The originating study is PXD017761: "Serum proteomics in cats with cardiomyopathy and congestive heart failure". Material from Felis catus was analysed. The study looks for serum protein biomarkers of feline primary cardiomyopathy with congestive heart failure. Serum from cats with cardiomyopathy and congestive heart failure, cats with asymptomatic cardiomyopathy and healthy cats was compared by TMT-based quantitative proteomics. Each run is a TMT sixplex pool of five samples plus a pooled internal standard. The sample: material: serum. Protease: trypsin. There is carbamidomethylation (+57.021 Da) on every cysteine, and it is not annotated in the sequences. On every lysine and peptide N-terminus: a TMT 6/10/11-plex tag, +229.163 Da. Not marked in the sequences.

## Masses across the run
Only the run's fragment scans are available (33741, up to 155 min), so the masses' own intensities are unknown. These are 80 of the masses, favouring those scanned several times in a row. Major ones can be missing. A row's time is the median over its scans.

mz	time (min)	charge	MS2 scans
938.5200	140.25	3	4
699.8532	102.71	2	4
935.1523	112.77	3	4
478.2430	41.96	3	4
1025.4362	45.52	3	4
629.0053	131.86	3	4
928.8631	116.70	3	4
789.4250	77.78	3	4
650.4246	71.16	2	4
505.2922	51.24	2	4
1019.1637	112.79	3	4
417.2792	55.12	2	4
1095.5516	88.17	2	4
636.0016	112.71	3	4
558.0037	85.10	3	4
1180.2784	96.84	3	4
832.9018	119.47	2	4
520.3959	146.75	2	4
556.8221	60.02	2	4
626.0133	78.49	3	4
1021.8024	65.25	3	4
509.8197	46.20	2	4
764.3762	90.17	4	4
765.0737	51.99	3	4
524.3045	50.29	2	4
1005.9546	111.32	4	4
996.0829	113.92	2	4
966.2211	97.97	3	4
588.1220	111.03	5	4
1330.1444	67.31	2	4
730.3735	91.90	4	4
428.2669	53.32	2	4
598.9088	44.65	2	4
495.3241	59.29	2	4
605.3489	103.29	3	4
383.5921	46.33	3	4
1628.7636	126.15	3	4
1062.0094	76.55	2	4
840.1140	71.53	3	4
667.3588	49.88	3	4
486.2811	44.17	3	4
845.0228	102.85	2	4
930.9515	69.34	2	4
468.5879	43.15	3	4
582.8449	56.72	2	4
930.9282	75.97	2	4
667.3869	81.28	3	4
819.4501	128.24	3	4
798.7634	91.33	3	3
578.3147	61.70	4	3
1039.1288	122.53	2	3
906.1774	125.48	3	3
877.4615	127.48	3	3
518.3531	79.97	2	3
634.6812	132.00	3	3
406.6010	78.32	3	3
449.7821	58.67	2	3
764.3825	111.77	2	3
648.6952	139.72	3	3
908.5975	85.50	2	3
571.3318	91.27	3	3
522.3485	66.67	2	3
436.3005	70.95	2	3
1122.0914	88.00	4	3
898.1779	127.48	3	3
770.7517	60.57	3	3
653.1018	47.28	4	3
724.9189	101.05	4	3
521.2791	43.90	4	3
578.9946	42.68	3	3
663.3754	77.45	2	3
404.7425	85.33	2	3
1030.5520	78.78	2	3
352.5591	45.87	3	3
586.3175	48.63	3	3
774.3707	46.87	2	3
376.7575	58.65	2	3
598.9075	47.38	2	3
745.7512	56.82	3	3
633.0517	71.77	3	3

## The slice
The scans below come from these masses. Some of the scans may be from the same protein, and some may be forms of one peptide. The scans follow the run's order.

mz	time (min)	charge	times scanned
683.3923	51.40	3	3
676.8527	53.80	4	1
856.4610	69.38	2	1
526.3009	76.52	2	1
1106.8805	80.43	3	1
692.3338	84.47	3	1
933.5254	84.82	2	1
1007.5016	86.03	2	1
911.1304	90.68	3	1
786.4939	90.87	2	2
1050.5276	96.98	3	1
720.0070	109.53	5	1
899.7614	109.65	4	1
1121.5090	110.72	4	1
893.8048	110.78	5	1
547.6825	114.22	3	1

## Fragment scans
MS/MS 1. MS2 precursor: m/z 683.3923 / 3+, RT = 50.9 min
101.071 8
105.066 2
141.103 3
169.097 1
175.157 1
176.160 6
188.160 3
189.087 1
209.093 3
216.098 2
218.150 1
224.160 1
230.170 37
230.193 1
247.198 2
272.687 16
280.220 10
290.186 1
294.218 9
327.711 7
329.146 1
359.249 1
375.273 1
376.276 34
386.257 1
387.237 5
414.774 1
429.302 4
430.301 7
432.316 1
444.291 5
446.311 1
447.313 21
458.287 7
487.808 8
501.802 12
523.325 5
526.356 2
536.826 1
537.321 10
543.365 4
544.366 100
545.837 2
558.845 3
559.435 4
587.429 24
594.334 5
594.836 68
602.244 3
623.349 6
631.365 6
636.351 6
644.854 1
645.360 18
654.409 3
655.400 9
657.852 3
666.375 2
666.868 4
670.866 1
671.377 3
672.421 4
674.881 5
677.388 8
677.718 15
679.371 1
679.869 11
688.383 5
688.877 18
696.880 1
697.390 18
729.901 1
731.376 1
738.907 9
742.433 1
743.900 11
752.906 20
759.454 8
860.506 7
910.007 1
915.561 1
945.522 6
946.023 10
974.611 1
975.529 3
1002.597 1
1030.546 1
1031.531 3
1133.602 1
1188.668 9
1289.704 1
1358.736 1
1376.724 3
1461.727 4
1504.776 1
Leading candidate: KPSGSSADTSQPAK
Probability: 0.99
From: Inter-alpha-trypsin inhibitor heavy chain 4 (ITIH4, A0ABI7XZM6)
Peak assignments: 101.071 = imm. Q, 141.103 = int PA-28, 169.097 = int PA, 189.087 = int TS, 216.098 = int SQ, 224.160 = y2^2, 230.170 = tag ion, 272.687 = y3^2, 294.218 = b1^2, 329.146 = int PSGS, 359.249 = y1-17, 376.276 = y1, 386.257 = b3^2, 414.774 = b4^2, 429.302 = y2-18, 447.313 = y2, 458.287 = b5^2, 501.802 = b6^2, 526.356 = y3-18, 537.321 = b7^2, 544.366 = y3, 559.435 = a1, 587.429 = b1, 594.836 = b8^2, 636.351 = b9-18^2, 645.360 = b9^2, 655.400 = y4-17, 672.421 = y4, 677.388 = parent-18^3, 677.718 = parent-17^3, 679.869 = b10-18^2, 688.877 = b10^2, 731.376 = y13^2, 742.433 = y5-17, 743.900 = b11-18^2, 752.906 = b11^2, 759.454 = y5, 860.506 = y6, 915.561 = b5, 974.611 = a6, 975.529 = y7, 1002.597 = b6, 1133.602 = y9, 1188.668 = b8, 1289.704 = b9, 1358.736 = b10-18, 1461.727 = y13

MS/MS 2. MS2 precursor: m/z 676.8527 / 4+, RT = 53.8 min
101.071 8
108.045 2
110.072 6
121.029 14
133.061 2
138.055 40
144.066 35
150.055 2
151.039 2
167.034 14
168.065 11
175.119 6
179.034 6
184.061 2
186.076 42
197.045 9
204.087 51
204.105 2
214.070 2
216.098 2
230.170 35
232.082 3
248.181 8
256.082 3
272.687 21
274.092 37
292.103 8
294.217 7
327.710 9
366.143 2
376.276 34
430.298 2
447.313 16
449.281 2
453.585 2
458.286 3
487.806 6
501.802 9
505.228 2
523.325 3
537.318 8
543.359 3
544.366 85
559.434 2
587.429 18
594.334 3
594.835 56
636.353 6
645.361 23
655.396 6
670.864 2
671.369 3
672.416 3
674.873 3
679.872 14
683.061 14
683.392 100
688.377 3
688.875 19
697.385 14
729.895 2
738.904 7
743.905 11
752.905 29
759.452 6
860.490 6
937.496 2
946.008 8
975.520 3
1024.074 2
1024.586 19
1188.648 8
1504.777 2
Leading candidate: KPSGSSADTSQPAK, carrying O-linked sugar of composition HexNAc1Hex1NeuAc1 (+656.228 Da) at an undetermined site
Probability: 0.90
From: Inter-alpha-trypsin inhibitor heavy chain 4 (ITIH4, A0ABI7XZM6)
Peak assignments: 101.071 = imm. Q, 138.055 = ox HexNAc fragment, 144.066 = ox HexNAc fragment, 168.065 = ox HexNAc-2H2O, 186.076 = ox HexNAc-H2O, 204.087 = ox HexNAc, 216.098 = int SQ, 230.170 = tag ion, 272.687 = y3^2, 274.092 = ox NeuAc-H2O, 292.103 = ox NeuAc, 294.217 = b1^2, 366.143 = ox HexHexNAc, 376.276 = y1, 447.313 = y2, 449.281 = b5-18^2, 458.286 = b5^2, 501.802 = b6^2, 537.318 = b7^2, 544.366 = y3, 559.434 = a1, 587.429 = b1, 594.835 = b8^2, 636.353 = b9-18^2, 645.361 = b9^2, 655.396 = y4-17, 672.416 = y4, 679.872 = b10-18^2, 683.392 = Y0^3, 688.875 = b10^2, 743.905 = b11-18^2, 752.905 = b11^2, 759.452 = y5, 860.490 = y6, 975.520 = y7, 1024.586 = Y0^2, 1188.648 = b8, 1504.777 = b11

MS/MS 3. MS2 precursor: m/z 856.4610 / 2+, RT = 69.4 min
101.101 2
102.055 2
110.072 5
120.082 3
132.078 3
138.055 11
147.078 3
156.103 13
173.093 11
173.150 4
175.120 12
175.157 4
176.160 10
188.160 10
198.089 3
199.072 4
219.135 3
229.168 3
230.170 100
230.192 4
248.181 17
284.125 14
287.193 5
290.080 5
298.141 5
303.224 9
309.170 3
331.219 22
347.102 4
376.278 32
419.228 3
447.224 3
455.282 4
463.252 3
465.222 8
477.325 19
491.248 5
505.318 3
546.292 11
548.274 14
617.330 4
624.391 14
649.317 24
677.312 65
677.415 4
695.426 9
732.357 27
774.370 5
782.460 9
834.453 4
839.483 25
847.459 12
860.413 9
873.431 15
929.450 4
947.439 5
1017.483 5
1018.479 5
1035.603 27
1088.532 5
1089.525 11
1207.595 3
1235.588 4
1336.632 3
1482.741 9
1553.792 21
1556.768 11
Leading candidate: TCGEPVGSAFTK
Probability: 0.99
From: CN hydrolase domain-containing protein (VNN1, A0ABI7XBF9)
Peak assignments: 102.055 = imm. E, 120.082 = imm. F, 230.170 = tag ion, 284.125 = int GEP, 303.224 = a1, 331.219 = b1, 347.102 = int CGE, 376.278 = y1, 463.252 = a2, 477.325 = y2, 491.248 = b2, 548.274 = b3, 624.391 = y3, 649.317 = a4, 677.312 = b4, 677.415 = y4-18, 695.426 = y4, 774.370 = b5, 782.460 = y5, 839.483 = y6, 847.459 = parent-18^2, 873.431 = b6, 1017.483 = b8, 1018.479 = b8+i, 1035.603 = y8, 1088.532 = b9, 1207.595 = a10, 1235.588 = b10, 1336.632 = b11

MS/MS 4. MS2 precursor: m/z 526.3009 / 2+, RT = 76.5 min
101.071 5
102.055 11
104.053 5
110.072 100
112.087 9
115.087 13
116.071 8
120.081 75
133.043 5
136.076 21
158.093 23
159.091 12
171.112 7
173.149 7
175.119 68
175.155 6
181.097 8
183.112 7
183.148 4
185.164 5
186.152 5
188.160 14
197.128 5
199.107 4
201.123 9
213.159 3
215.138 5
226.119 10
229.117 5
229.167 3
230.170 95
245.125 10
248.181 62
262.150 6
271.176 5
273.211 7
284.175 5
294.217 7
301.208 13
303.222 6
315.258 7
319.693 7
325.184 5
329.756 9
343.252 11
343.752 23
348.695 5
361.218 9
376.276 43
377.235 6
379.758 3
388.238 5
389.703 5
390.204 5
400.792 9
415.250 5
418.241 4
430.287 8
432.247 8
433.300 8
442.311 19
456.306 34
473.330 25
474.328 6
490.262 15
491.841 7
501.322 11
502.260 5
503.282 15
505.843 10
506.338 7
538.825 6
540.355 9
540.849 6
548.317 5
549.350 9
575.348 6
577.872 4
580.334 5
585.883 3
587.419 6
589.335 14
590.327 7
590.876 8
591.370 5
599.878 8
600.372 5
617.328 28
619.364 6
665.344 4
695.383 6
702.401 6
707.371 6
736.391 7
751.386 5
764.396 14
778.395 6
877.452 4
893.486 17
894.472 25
Leading candidate: AMANFLR
Probability: 0.95
From: Peptidase M14 domain-containing protein (CPB2, A0ABI7ZPC8)
Peak assignments: 104.053 = imm. M, 112.087 = imm. R-17, 120.081 = imm. F, 158.093 = y1-17, 175.119 = y1, 230.170 = tag ion, 271.176 = y2-17, 273.211 = a1, 301.208 = b1, 418.241 = y3-17, 432.247 = b2, 503.282 = b3, 589.335 = a4, 617.328 = b4, 751.386 = y6, 764.396 = b5

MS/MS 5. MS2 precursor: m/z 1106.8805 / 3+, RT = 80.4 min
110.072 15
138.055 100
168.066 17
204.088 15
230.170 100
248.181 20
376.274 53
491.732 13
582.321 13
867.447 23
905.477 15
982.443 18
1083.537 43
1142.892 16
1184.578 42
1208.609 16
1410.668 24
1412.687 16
Leading candidate: HSQGPMN[Deamidated]LLSDPDQGVEVTGQYETEK
Probability: 0.80
From: Inter-alpha-trypsin inhibitor heavy chain 4 (ITIH4, A0ABI7XZM6), if the peptide is right
Peak assignments: 110.072 = imm. H, 376.274 = y1, 491.732 = b7^2, 582.321 = b3, 867.447 = b6, 982.443 = b7, 1083.537 = y7, 1184.578 = y8, 1208.609 = b9, 1410.668 = b11, 1412.687 = y10

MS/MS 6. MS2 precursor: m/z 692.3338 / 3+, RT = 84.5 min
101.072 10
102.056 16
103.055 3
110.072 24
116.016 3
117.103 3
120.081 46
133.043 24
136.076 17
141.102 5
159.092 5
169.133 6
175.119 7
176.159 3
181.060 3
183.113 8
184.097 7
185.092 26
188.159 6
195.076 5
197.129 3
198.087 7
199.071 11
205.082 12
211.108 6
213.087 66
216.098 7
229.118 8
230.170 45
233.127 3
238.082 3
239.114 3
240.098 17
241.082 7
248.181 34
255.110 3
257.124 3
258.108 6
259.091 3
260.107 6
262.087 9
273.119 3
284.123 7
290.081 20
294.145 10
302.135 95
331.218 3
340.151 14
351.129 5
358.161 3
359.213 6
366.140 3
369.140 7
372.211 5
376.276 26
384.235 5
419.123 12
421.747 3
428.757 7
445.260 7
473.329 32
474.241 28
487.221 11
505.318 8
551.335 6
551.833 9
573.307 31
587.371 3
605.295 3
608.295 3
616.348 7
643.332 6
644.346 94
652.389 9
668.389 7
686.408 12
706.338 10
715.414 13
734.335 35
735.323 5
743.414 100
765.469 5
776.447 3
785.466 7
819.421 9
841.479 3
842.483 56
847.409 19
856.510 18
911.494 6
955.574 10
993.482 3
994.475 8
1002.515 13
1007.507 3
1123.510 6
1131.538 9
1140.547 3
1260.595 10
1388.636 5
Leading candidate: EDVAVVCEEQQSGLPDA
Probability: 0.99
From: SRCR domain-containing protein (PRSS12, A0ABI7X105)
Peak assignments: 101.072 = imm. Q, 102.056 = imm. E, 133.043 = imm. C(cam), 205.082 = y2, 230.170 = tag ion, 255.110 = int QSG-18, 273.119 = int QSG, 284.123 = y3-18, 302.135 = y3, 331.218 = a1, 359.213 = b1, 419.123 = int CEE, 474.241 = b2, 573.307 = b3, 616.348 = a4, 644.346 = b4, 715.414 = a5, 743.414 = b5, 842.483 = b6, 1002.515 = b7, 1260.595 = b9

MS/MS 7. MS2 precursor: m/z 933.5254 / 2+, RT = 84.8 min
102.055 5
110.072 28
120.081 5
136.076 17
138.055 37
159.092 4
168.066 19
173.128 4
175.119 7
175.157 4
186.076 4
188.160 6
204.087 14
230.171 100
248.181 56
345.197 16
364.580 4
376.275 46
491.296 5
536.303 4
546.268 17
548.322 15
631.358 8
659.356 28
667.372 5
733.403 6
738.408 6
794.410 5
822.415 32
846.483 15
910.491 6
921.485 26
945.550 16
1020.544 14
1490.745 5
Leading candidate: DNSIYVVANIGDK
Probability: 0.99
From: CN hydrolase domain-containing protein (VNN1, A0ABI7XBF9)
Peak assignments: 136.076 = imm. Y, 230.171 = tag ion, 345.197 = b1, 376.275 = y1, 491.296 = y2, 546.268 = b3, 548.322 = y3, 631.358 = a4, 659.356 = b4, 822.415 = b5, 846.483 = y6, 921.485 = b6, 945.550 = y7, 1020.544 = b7, 1490.745 = b12

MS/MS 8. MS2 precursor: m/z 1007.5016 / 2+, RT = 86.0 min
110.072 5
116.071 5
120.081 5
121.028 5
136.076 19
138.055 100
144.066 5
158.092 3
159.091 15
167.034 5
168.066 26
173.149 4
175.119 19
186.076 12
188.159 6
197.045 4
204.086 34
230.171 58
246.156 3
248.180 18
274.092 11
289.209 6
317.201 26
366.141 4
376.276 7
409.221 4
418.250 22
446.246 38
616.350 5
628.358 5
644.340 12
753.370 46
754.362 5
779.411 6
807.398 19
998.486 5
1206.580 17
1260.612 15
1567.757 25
Leading candidate: SEPTYPAAVDWSAYAR picked at isotope +1
Probability: 0.99
From: CN hydrolase domain-containing protein (VNN1, A0ABI7XBF9)
Peak assignments: 136.076 = imm. Y, 158.092 = y1-17, 159.091 = imm. W, 175.119 = y1, 230.171 = tag ion, 246.156 = y2, 289.209 = a1, 317.201 = b1, 409.221 = y3, 418.250 = a2, 446.246 = b2, 616.350 = a4, 644.340 = b4, 753.370 = y6, 779.411 = a5, 807.398 = b5, 998.486 = parent-17^2, 1206.580 = y11, 1260.612 = b10, 1567.757 = y14

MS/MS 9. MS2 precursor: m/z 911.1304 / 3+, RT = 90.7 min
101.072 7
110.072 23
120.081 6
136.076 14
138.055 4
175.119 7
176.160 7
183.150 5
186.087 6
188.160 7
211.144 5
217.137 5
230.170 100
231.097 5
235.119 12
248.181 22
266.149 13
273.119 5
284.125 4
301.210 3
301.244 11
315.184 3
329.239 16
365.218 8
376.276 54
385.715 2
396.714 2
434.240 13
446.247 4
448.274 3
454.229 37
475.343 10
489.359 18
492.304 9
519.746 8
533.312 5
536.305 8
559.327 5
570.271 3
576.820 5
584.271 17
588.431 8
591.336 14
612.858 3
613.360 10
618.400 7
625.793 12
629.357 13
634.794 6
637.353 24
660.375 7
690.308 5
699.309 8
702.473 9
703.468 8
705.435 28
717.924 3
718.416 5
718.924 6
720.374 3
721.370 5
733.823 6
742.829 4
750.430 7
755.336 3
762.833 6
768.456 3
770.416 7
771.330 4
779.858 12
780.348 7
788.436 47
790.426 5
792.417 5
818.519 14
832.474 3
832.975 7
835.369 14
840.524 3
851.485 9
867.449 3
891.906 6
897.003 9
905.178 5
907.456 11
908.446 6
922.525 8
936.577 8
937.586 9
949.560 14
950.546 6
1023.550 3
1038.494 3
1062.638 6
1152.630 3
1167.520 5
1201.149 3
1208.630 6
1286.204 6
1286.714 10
Leading candidate: VYHYDMETESGQLMLSELK
Probability: 0.99
From: CN hydrolase domain-containing protein (VNN1, A0ABI7XBF9)
Peak assignments: 101.072 = imm. Q, 110.072 = imm. H, 136.076 = imm. Y, 230.170 = tag ion, 273.119 = int SGQ, 301.244 = a1, 315.184 = b3^2, 329.239 = b1, 376.276 = y1, 396.714 = b4^2, 454.229 = b5^2, 489.359 = y2, 492.304 = b2, 519.746 = b6^2, 584.271 = b7^2, 618.400 = y3, 625.793 = b8-18^2, 629.357 = b3, 634.794 = b8^2, 690.308 = b9-18^2, 699.309 = b9^2, 705.435 = y4, 733.823 = b10-18^2, 742.829 = b10^2, 771.330 = b11^2, 792.417 = b4, 818.519 = y5, 835.369 = b12^2, 891.906 = b13^2, 907.456 = b5, 949.560 = y6, 1038.494 = b6, 1062.638 = y7, 1167.520 = b7

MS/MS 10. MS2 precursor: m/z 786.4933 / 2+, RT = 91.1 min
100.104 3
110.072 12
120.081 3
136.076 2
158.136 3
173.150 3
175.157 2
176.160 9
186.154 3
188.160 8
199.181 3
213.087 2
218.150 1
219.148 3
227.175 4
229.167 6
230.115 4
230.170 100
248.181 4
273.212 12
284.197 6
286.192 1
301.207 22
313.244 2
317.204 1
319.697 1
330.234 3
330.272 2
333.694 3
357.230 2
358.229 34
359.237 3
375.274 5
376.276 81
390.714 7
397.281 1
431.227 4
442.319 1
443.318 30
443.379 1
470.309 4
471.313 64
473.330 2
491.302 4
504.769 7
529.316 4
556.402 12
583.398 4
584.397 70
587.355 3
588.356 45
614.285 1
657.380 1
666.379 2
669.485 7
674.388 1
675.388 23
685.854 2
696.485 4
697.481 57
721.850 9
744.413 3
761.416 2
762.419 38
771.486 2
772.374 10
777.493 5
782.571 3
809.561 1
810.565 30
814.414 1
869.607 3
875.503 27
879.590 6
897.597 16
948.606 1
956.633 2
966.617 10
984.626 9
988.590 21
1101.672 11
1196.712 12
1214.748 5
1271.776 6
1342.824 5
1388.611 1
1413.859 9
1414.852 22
Leading candidate: AGLLLLSSPDK
Probability: 0.99
From: Inter-alpha-trypsin inhibitor heavy chain 4 (ITIH4, A0ABI7XZM6)
Peak assignments: 199.181 = int LL-28, 213.087 = int PD, 227.175 = int LL, 230.170 = tag ion, 273.212 = a1, 284.197 = int GLL, 301.207 = b1, 330.234 = a2, 358.229 = b2, 376.276 = y1, 397.281 = int GLLL, 443.318 = a3, 471.313 = b3, 491.302 = y2, 556.402 = a4, 584.397 = b4, 588.356 = y3, 657.380 = y4-18, 669.485 = a5, 675.388 = y4, 697.481 = b5, 744.413 = y5-18, 762.419 = y5, 777.493 = parent-18^2, 782.571 = a6, 810.565 = b6, 869.607 = a7, 875.503 = y6, 879.590 = b7-18, 897.597 = b7, 956.633 = a8, 966.617 = b8-18, 984.626 = b8, 988.590 = y7, 1101.672 = y8, 1196.712 = b10, 1214.748 = y9, 1271.776 = y10

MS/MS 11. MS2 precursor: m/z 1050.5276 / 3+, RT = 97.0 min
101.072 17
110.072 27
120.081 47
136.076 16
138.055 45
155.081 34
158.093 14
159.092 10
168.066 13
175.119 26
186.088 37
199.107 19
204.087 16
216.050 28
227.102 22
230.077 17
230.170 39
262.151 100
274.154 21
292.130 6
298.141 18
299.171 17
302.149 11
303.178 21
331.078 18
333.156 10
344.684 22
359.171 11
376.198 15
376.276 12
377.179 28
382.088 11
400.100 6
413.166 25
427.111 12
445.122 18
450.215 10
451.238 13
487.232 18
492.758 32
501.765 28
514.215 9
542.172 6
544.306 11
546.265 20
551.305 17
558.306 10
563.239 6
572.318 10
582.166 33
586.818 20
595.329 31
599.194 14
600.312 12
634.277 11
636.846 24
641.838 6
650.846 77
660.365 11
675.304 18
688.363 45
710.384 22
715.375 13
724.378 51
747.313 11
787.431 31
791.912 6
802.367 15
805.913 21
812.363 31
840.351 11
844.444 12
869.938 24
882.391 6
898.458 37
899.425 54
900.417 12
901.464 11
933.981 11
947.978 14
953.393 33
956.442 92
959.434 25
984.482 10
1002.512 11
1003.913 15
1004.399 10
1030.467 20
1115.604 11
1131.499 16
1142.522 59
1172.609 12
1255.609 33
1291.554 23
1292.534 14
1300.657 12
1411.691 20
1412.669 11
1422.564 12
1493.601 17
Leading candidate: FSSHVGGTLGQFYQGVLWGPPAAADDSR
Probability: 0.99
From: Inter-alpha-trypsin inhibitor heavy chain 4 (ITIH4, A0ABI7XZM6)
Peak assignments: 101.072 = imm. Q, 110.072 = imm. H, 120.081 = imm. F, 136.076 = imm. Y, 155.081 = int GP, 158.093 = y1-17, 159.092 = imm. W, 175.119 = y1, 186.088 = int GQ, 230.170 = tag ion, 262.151 = y2, 292.130 = int YQ, 299.171 = int LGQ, 333.156 = int GQF, 344.684 = b4^2, 359.171 = y3-18, 377.179 = y3, 450.215 = y9^2, 451.238 = b7^2, 492.758 = b8-18^2, 501.765 = b8^2, 551.305 = b3, 558.306 = b9^2, 563.239 = y5, 586.818 = b10^2, 634.277 = y6, 641.838 = b11-18^2, 650.846 = b11^2, 660.365 = a4, 688.363 = b4, 715.375 = b12-18^2, 724.378 = b12^2, 787.431 = b5, 802.367 = y8, 805.913 = b13^2, 844.444 = b6, 869.938 = b14^2, 882.391 = y9-17, 898.458 = b15^2, 899.425 = y9, 901.464 = b7, 947.978 = b16^2, 956.442 = y10, 1002.512 = b8, 1115.604 = b9, 1142.522 = y11, 1172.609 = b10, 1255.609 = y12, 1411.691 = y14

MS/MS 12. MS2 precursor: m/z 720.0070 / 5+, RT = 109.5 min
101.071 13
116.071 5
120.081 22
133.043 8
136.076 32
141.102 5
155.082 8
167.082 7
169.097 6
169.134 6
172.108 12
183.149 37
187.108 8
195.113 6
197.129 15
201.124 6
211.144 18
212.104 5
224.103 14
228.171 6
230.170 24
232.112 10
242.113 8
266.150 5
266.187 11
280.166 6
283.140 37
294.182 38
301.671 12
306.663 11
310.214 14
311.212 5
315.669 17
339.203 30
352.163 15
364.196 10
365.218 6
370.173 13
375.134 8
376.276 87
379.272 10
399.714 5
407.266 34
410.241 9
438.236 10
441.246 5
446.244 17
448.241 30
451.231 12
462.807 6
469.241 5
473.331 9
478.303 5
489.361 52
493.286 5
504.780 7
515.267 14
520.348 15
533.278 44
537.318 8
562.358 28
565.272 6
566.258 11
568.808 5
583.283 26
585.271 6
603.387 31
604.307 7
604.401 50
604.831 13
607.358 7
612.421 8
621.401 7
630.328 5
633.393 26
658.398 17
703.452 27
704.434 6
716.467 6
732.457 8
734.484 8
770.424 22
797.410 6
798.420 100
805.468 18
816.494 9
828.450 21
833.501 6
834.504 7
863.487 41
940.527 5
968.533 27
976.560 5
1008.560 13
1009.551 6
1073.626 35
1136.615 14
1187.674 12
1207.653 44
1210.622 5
Leading candidate: TDSPPAPIQAPPVILTLPGQSVNPLCVDIK
Probability: 0.90
From: Inter-alpha-trypsin inhibitor heavy chain 4 (ITIH4, A0ABI7XZM6)
Peak assignments: 101.071 = imm. Q, 133.043 = imm. C(cam), 230.170 = tag ion, 266.150 = int PPA, 283.140 = int PGQ, 294.182 = y3-17^2, 310.214 = int PVI, 339.203 = int PIQ, 365.218 = int APPV, 370.173 = int PGQS, 375.134 = int CVD, 376.276 = y1, 407.266 = int PPVI, 410.241 = int APIQ, 446.244 = b2, 469.241 = int PGQSV, 489.361 = y2, 515.267 = b3-18, 520.348 = int PPVIL, 533.278 = b3, 537.318 = y7^2, 583.283 = int PGQSVN, 585.271 = int PLCVD, 621.401 = int PPVILT, 630.328 = b4, 703.452 = y4, 770.424 = a6, 798.420 = b6, 828.450 = y13^2, 863.487 = y5, 976.560 = y6, 1008.560 = b8, 1073.626 = y7, 1136.615 = b9, 1187.674 = y8, 1207.653 = b10

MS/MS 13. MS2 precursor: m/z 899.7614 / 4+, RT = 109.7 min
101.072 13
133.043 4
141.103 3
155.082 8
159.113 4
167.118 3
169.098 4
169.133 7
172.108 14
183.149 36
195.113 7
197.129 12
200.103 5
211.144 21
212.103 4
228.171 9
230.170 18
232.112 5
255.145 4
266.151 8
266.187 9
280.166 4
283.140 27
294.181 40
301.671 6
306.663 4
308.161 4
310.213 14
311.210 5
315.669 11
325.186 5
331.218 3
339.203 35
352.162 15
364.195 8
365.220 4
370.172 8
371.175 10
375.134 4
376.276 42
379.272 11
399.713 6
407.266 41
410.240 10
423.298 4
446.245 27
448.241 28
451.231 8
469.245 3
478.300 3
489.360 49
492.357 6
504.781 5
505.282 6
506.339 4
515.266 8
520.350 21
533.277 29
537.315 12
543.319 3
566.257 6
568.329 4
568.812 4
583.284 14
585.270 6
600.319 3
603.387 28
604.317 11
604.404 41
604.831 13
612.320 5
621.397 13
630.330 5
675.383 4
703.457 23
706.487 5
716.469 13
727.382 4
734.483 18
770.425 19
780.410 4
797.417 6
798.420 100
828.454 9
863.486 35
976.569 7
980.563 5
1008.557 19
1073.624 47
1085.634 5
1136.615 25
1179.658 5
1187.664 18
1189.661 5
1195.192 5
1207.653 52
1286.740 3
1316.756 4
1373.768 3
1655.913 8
The same neutral mass as scan 12, in a different charge state and at about the same time. Shared peaks include scan 12's y2, y4, y5, y6, y7, y7^2, y8 and y13^2.
Leading candidate: TDSPPAPIQAPPVILTLPGQSVNPLCVDIK
Probability: 0.99
From: Inter-alpha-trypsin inhibitor heavy chain 4 (ITIH4, A0ABI7XZM6)
Peak assignments: 101.072 = imm. Q, 133.043 = imm. C(cam), 141.103 = int PA-28, 155.082 = int PG, 167.118 = int PP-28, 169.098 = int PA, 169.133 = int PV-28, 172.108 = int QA-28, 183.149 = int PI-28, 195.113 = int PP, 197.129 = int PV, 200.103 = int QA, 211.144 = int PI, 212.103 = int NP, 230.170 = tag ion, 266.151 = int PPA, 283.140 = int PGQ, 294.181 = y3-17^2, 310.213 = int PVI, 325.186 = int NPL, 331.218 = b1, 339.203 = int PIQ, 365.220 = int APPV, 370.172 = int PGQS, 371.175 = int PLC, 375.134 = int CVD, 376.276 = y1, 407.266 = int PPVI, 410.240 = int APIQ, 423.298 = int PVIL, 446.245 = b2, 489.360 = y2, 505.282 = a3, 515.266 = b3-18, 520.350 = int PPVIL, 533.277 = b3, 537.315 = y7^2, 583.284 = int PGQSVN, 585.270 = int PLCVD, 612.320 = b4-18, 621.397 = int PPVILT, 630.330 = b4, 703.457 = y4, 727.382 = b5, 770.425 = a6, 780.410 = b6-18, 798.420 = b6, 828.454 = y13^2, 863.486 = y5, 976.569 = y6, 980.563 = a8, 1008.557 = b8, 1073.624 = y7, 1136.615 = b9, 1179.658 = a10, 1187.664 = y8, 1195.192 = y20^2, 1207.653 = b10, 1286.740 = y9, 1373.768 = y10, 1655.913 = y13

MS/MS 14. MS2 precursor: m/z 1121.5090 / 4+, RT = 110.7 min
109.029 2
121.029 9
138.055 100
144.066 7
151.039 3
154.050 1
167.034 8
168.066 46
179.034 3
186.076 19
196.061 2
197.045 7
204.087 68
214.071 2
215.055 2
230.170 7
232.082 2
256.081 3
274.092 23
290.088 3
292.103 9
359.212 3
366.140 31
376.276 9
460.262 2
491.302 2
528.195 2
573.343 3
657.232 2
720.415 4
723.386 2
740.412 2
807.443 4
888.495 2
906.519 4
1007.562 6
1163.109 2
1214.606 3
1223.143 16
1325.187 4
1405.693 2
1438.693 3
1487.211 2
Leading candidate: ETLFSVTPGLNMTMDK plus an N-glycan near 2239 Da; its composition is open, taking the precursor as the M+2 isotope peak
Probability: 0.90
From: Inter-alpha-trypsin inhibitor heavy chain 4 (ITIH4, A0ABI7XZM6)
Peak assignments: 138.055 = ox HexNAc fragment, 144.066 = ox HexNAc fragment, 168.066 = ox HexNAc-2H2O, 186.076 = ox HexNAc-H2O, 204.087 = ox HexNAc, 230.170 = tag ion, 359.212 = b1, 366.140 = ox HexHexNAc, 376.276 = y1, 460.262 = b2, 491.302 = y2, 528.195 = ox Hex2HexNAc, 573.343 = b3, 720.415 = b4, 723.386 = y4, 807.443 = b5, 888.495 = b6-18, 906.519 = b6, 1007.562 = b7, 1223.143 = Y1^2, 1405.693 = Y3^2

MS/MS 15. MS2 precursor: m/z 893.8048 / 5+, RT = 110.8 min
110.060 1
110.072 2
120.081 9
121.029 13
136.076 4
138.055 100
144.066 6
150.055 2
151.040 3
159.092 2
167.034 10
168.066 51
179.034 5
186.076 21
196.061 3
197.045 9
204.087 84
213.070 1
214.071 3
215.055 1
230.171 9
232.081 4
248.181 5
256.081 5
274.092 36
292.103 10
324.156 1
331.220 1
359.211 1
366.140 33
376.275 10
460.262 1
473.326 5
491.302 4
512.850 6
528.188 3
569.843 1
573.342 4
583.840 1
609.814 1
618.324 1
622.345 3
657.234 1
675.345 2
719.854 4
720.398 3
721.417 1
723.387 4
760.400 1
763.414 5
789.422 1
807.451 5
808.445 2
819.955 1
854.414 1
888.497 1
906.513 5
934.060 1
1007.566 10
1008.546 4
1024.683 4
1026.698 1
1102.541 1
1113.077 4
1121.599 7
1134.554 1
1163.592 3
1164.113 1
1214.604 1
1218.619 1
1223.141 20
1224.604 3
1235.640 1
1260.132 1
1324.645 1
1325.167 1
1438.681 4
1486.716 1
Leading candidate: ETLFSVTPGLNMTMDK carrying about 2223 Da of N-glycan of unsettled composition
Probability: 0.90
From: Inter-alpha-trypsin inhibitor heavy chain 4 (ITIH4, A0ABI7XZM6)
Peak assignments: 120.081 = imm. F, 138.055 = ox HexNAc fragment, 144.066 = ox HexNAc fragment, 168.066 = ox HexNAc-2H2O, 186.076 = ox HexNAc-H2O, 204.087 = ox HexNAc, 230.171 = tag ion, 331.220 = a1, 359.211 = b1, 366.140 = ox HexHexNAc, 376.275 = y1, 460.262 = b2, 491.302 = y2, 528.188 = ox Hex2HexNAc, 573.342 = b3, 609.814 = y9-17^2, 618.324 = y9^2, 622.345 = y3, 723.387 = y4, 789.422 = b5-18, 807.451 = b5, 854.414 = y5, 888.497 = b6-18, 906.513 = b6, 1007.566 = b7, 1121.599 = Y0^2, 1218.619 = y9-17, 1223.141 = Y1^2, 1235.640 = y9, 1486.716 = Y4^2

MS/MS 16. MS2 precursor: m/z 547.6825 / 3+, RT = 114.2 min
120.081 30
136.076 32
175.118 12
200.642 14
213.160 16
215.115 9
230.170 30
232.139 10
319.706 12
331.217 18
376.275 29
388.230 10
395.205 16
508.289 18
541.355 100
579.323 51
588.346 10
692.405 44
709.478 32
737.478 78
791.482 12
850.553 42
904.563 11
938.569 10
Leading candidate: TPLPVLVLALYGR
Probability: 0.99
From: CN hydrolase domain-containing protein (VNN1, A0ABI7XBF9)
Peak assignments: 136.076 = imm. Y, 175.118 = y1, 213.160 = int VL, 215.115 = y2-17, 230.170 = tag ion, 232.139 = y2, 331.217 = b1, 395.205 = y3, 508.289 = y4, 541.355 = b3, 579.323 = y5, 692.405 = y6, 709.478 = a5, 737.478 = b5, 791.482 = y7, 850.553 = b6, 904.563 = y8

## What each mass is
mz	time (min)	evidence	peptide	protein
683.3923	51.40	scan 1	KPSGSSADTSQPAK	ITIH4
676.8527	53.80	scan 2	KPSGSSADTSQPAK and O-linked sugar of composition HexNAc1Hex1NeuAc1 (+656.228 Da), position not fixed by the fragments	ITIH4
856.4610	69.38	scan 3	TCGEPVGSAFTK	VNN1
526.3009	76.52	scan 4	AMANFLR	CPB2
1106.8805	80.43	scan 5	HSQGPMN[Deamidated]LLSDPDQGVEVTGQYETEK (uncertain)	ITIH4, if the peptide is right
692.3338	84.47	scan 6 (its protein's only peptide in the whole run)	EDVAVVCEEQQSGLPDA	PRSS12 (rests on one peptide)
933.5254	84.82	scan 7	DNSIYVVANIGDK	VNN1
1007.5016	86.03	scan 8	SEPTYPAAVDWSAYAR picked at isotope +1	VNN1
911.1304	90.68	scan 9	VYHYDMETESGQLMLSELK	VNN1
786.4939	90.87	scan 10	AGLLLLSSPDK	ITIH4
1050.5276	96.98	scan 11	FSSHVGGTLGQFYQGVLWGPPAAADDSR	ITIH4
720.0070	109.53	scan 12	TDSPPAPIQAPPVILTLPGQSVNPLCVDIK	ITIH4
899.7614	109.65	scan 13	TDSPPAPIQAPPVILTLPGQSVNPLCVDIK	ITIH4
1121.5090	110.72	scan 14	ETLFSVTPGLNMTMDK, glycosylated (about 2239 Da of glycan, composition uncertain), taking the precursor as the M+2 isotope peak	ITIH4
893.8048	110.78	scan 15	ETLFSVTPGLNMTMDK carrying about 2223 Da of N-glycan of unsettled composition	ITIH4
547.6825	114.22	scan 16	TPLPVLVLALYGR	VNN1

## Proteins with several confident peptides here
- Scans 1, 2, 10, 11, 12, 13, 14 and 15: 5 peptides of Inter-alpha-trypsin inhibitor heavy chain 4 (ITIH4, A0ABI7XZM6). These scans cover residues 766-809, 874-900 and 925-952 of its 988 residues. Scan 5 may belong here too.
- Scans 3, 7, 8, 9 and 16: 5 peptides of CN hydrolase domain-containing protein (VNN1, A0ABI7XBF9). These scans cover residues 168-180, 325-343, 348-363, 452-463 and 509-521 of its 538 residues.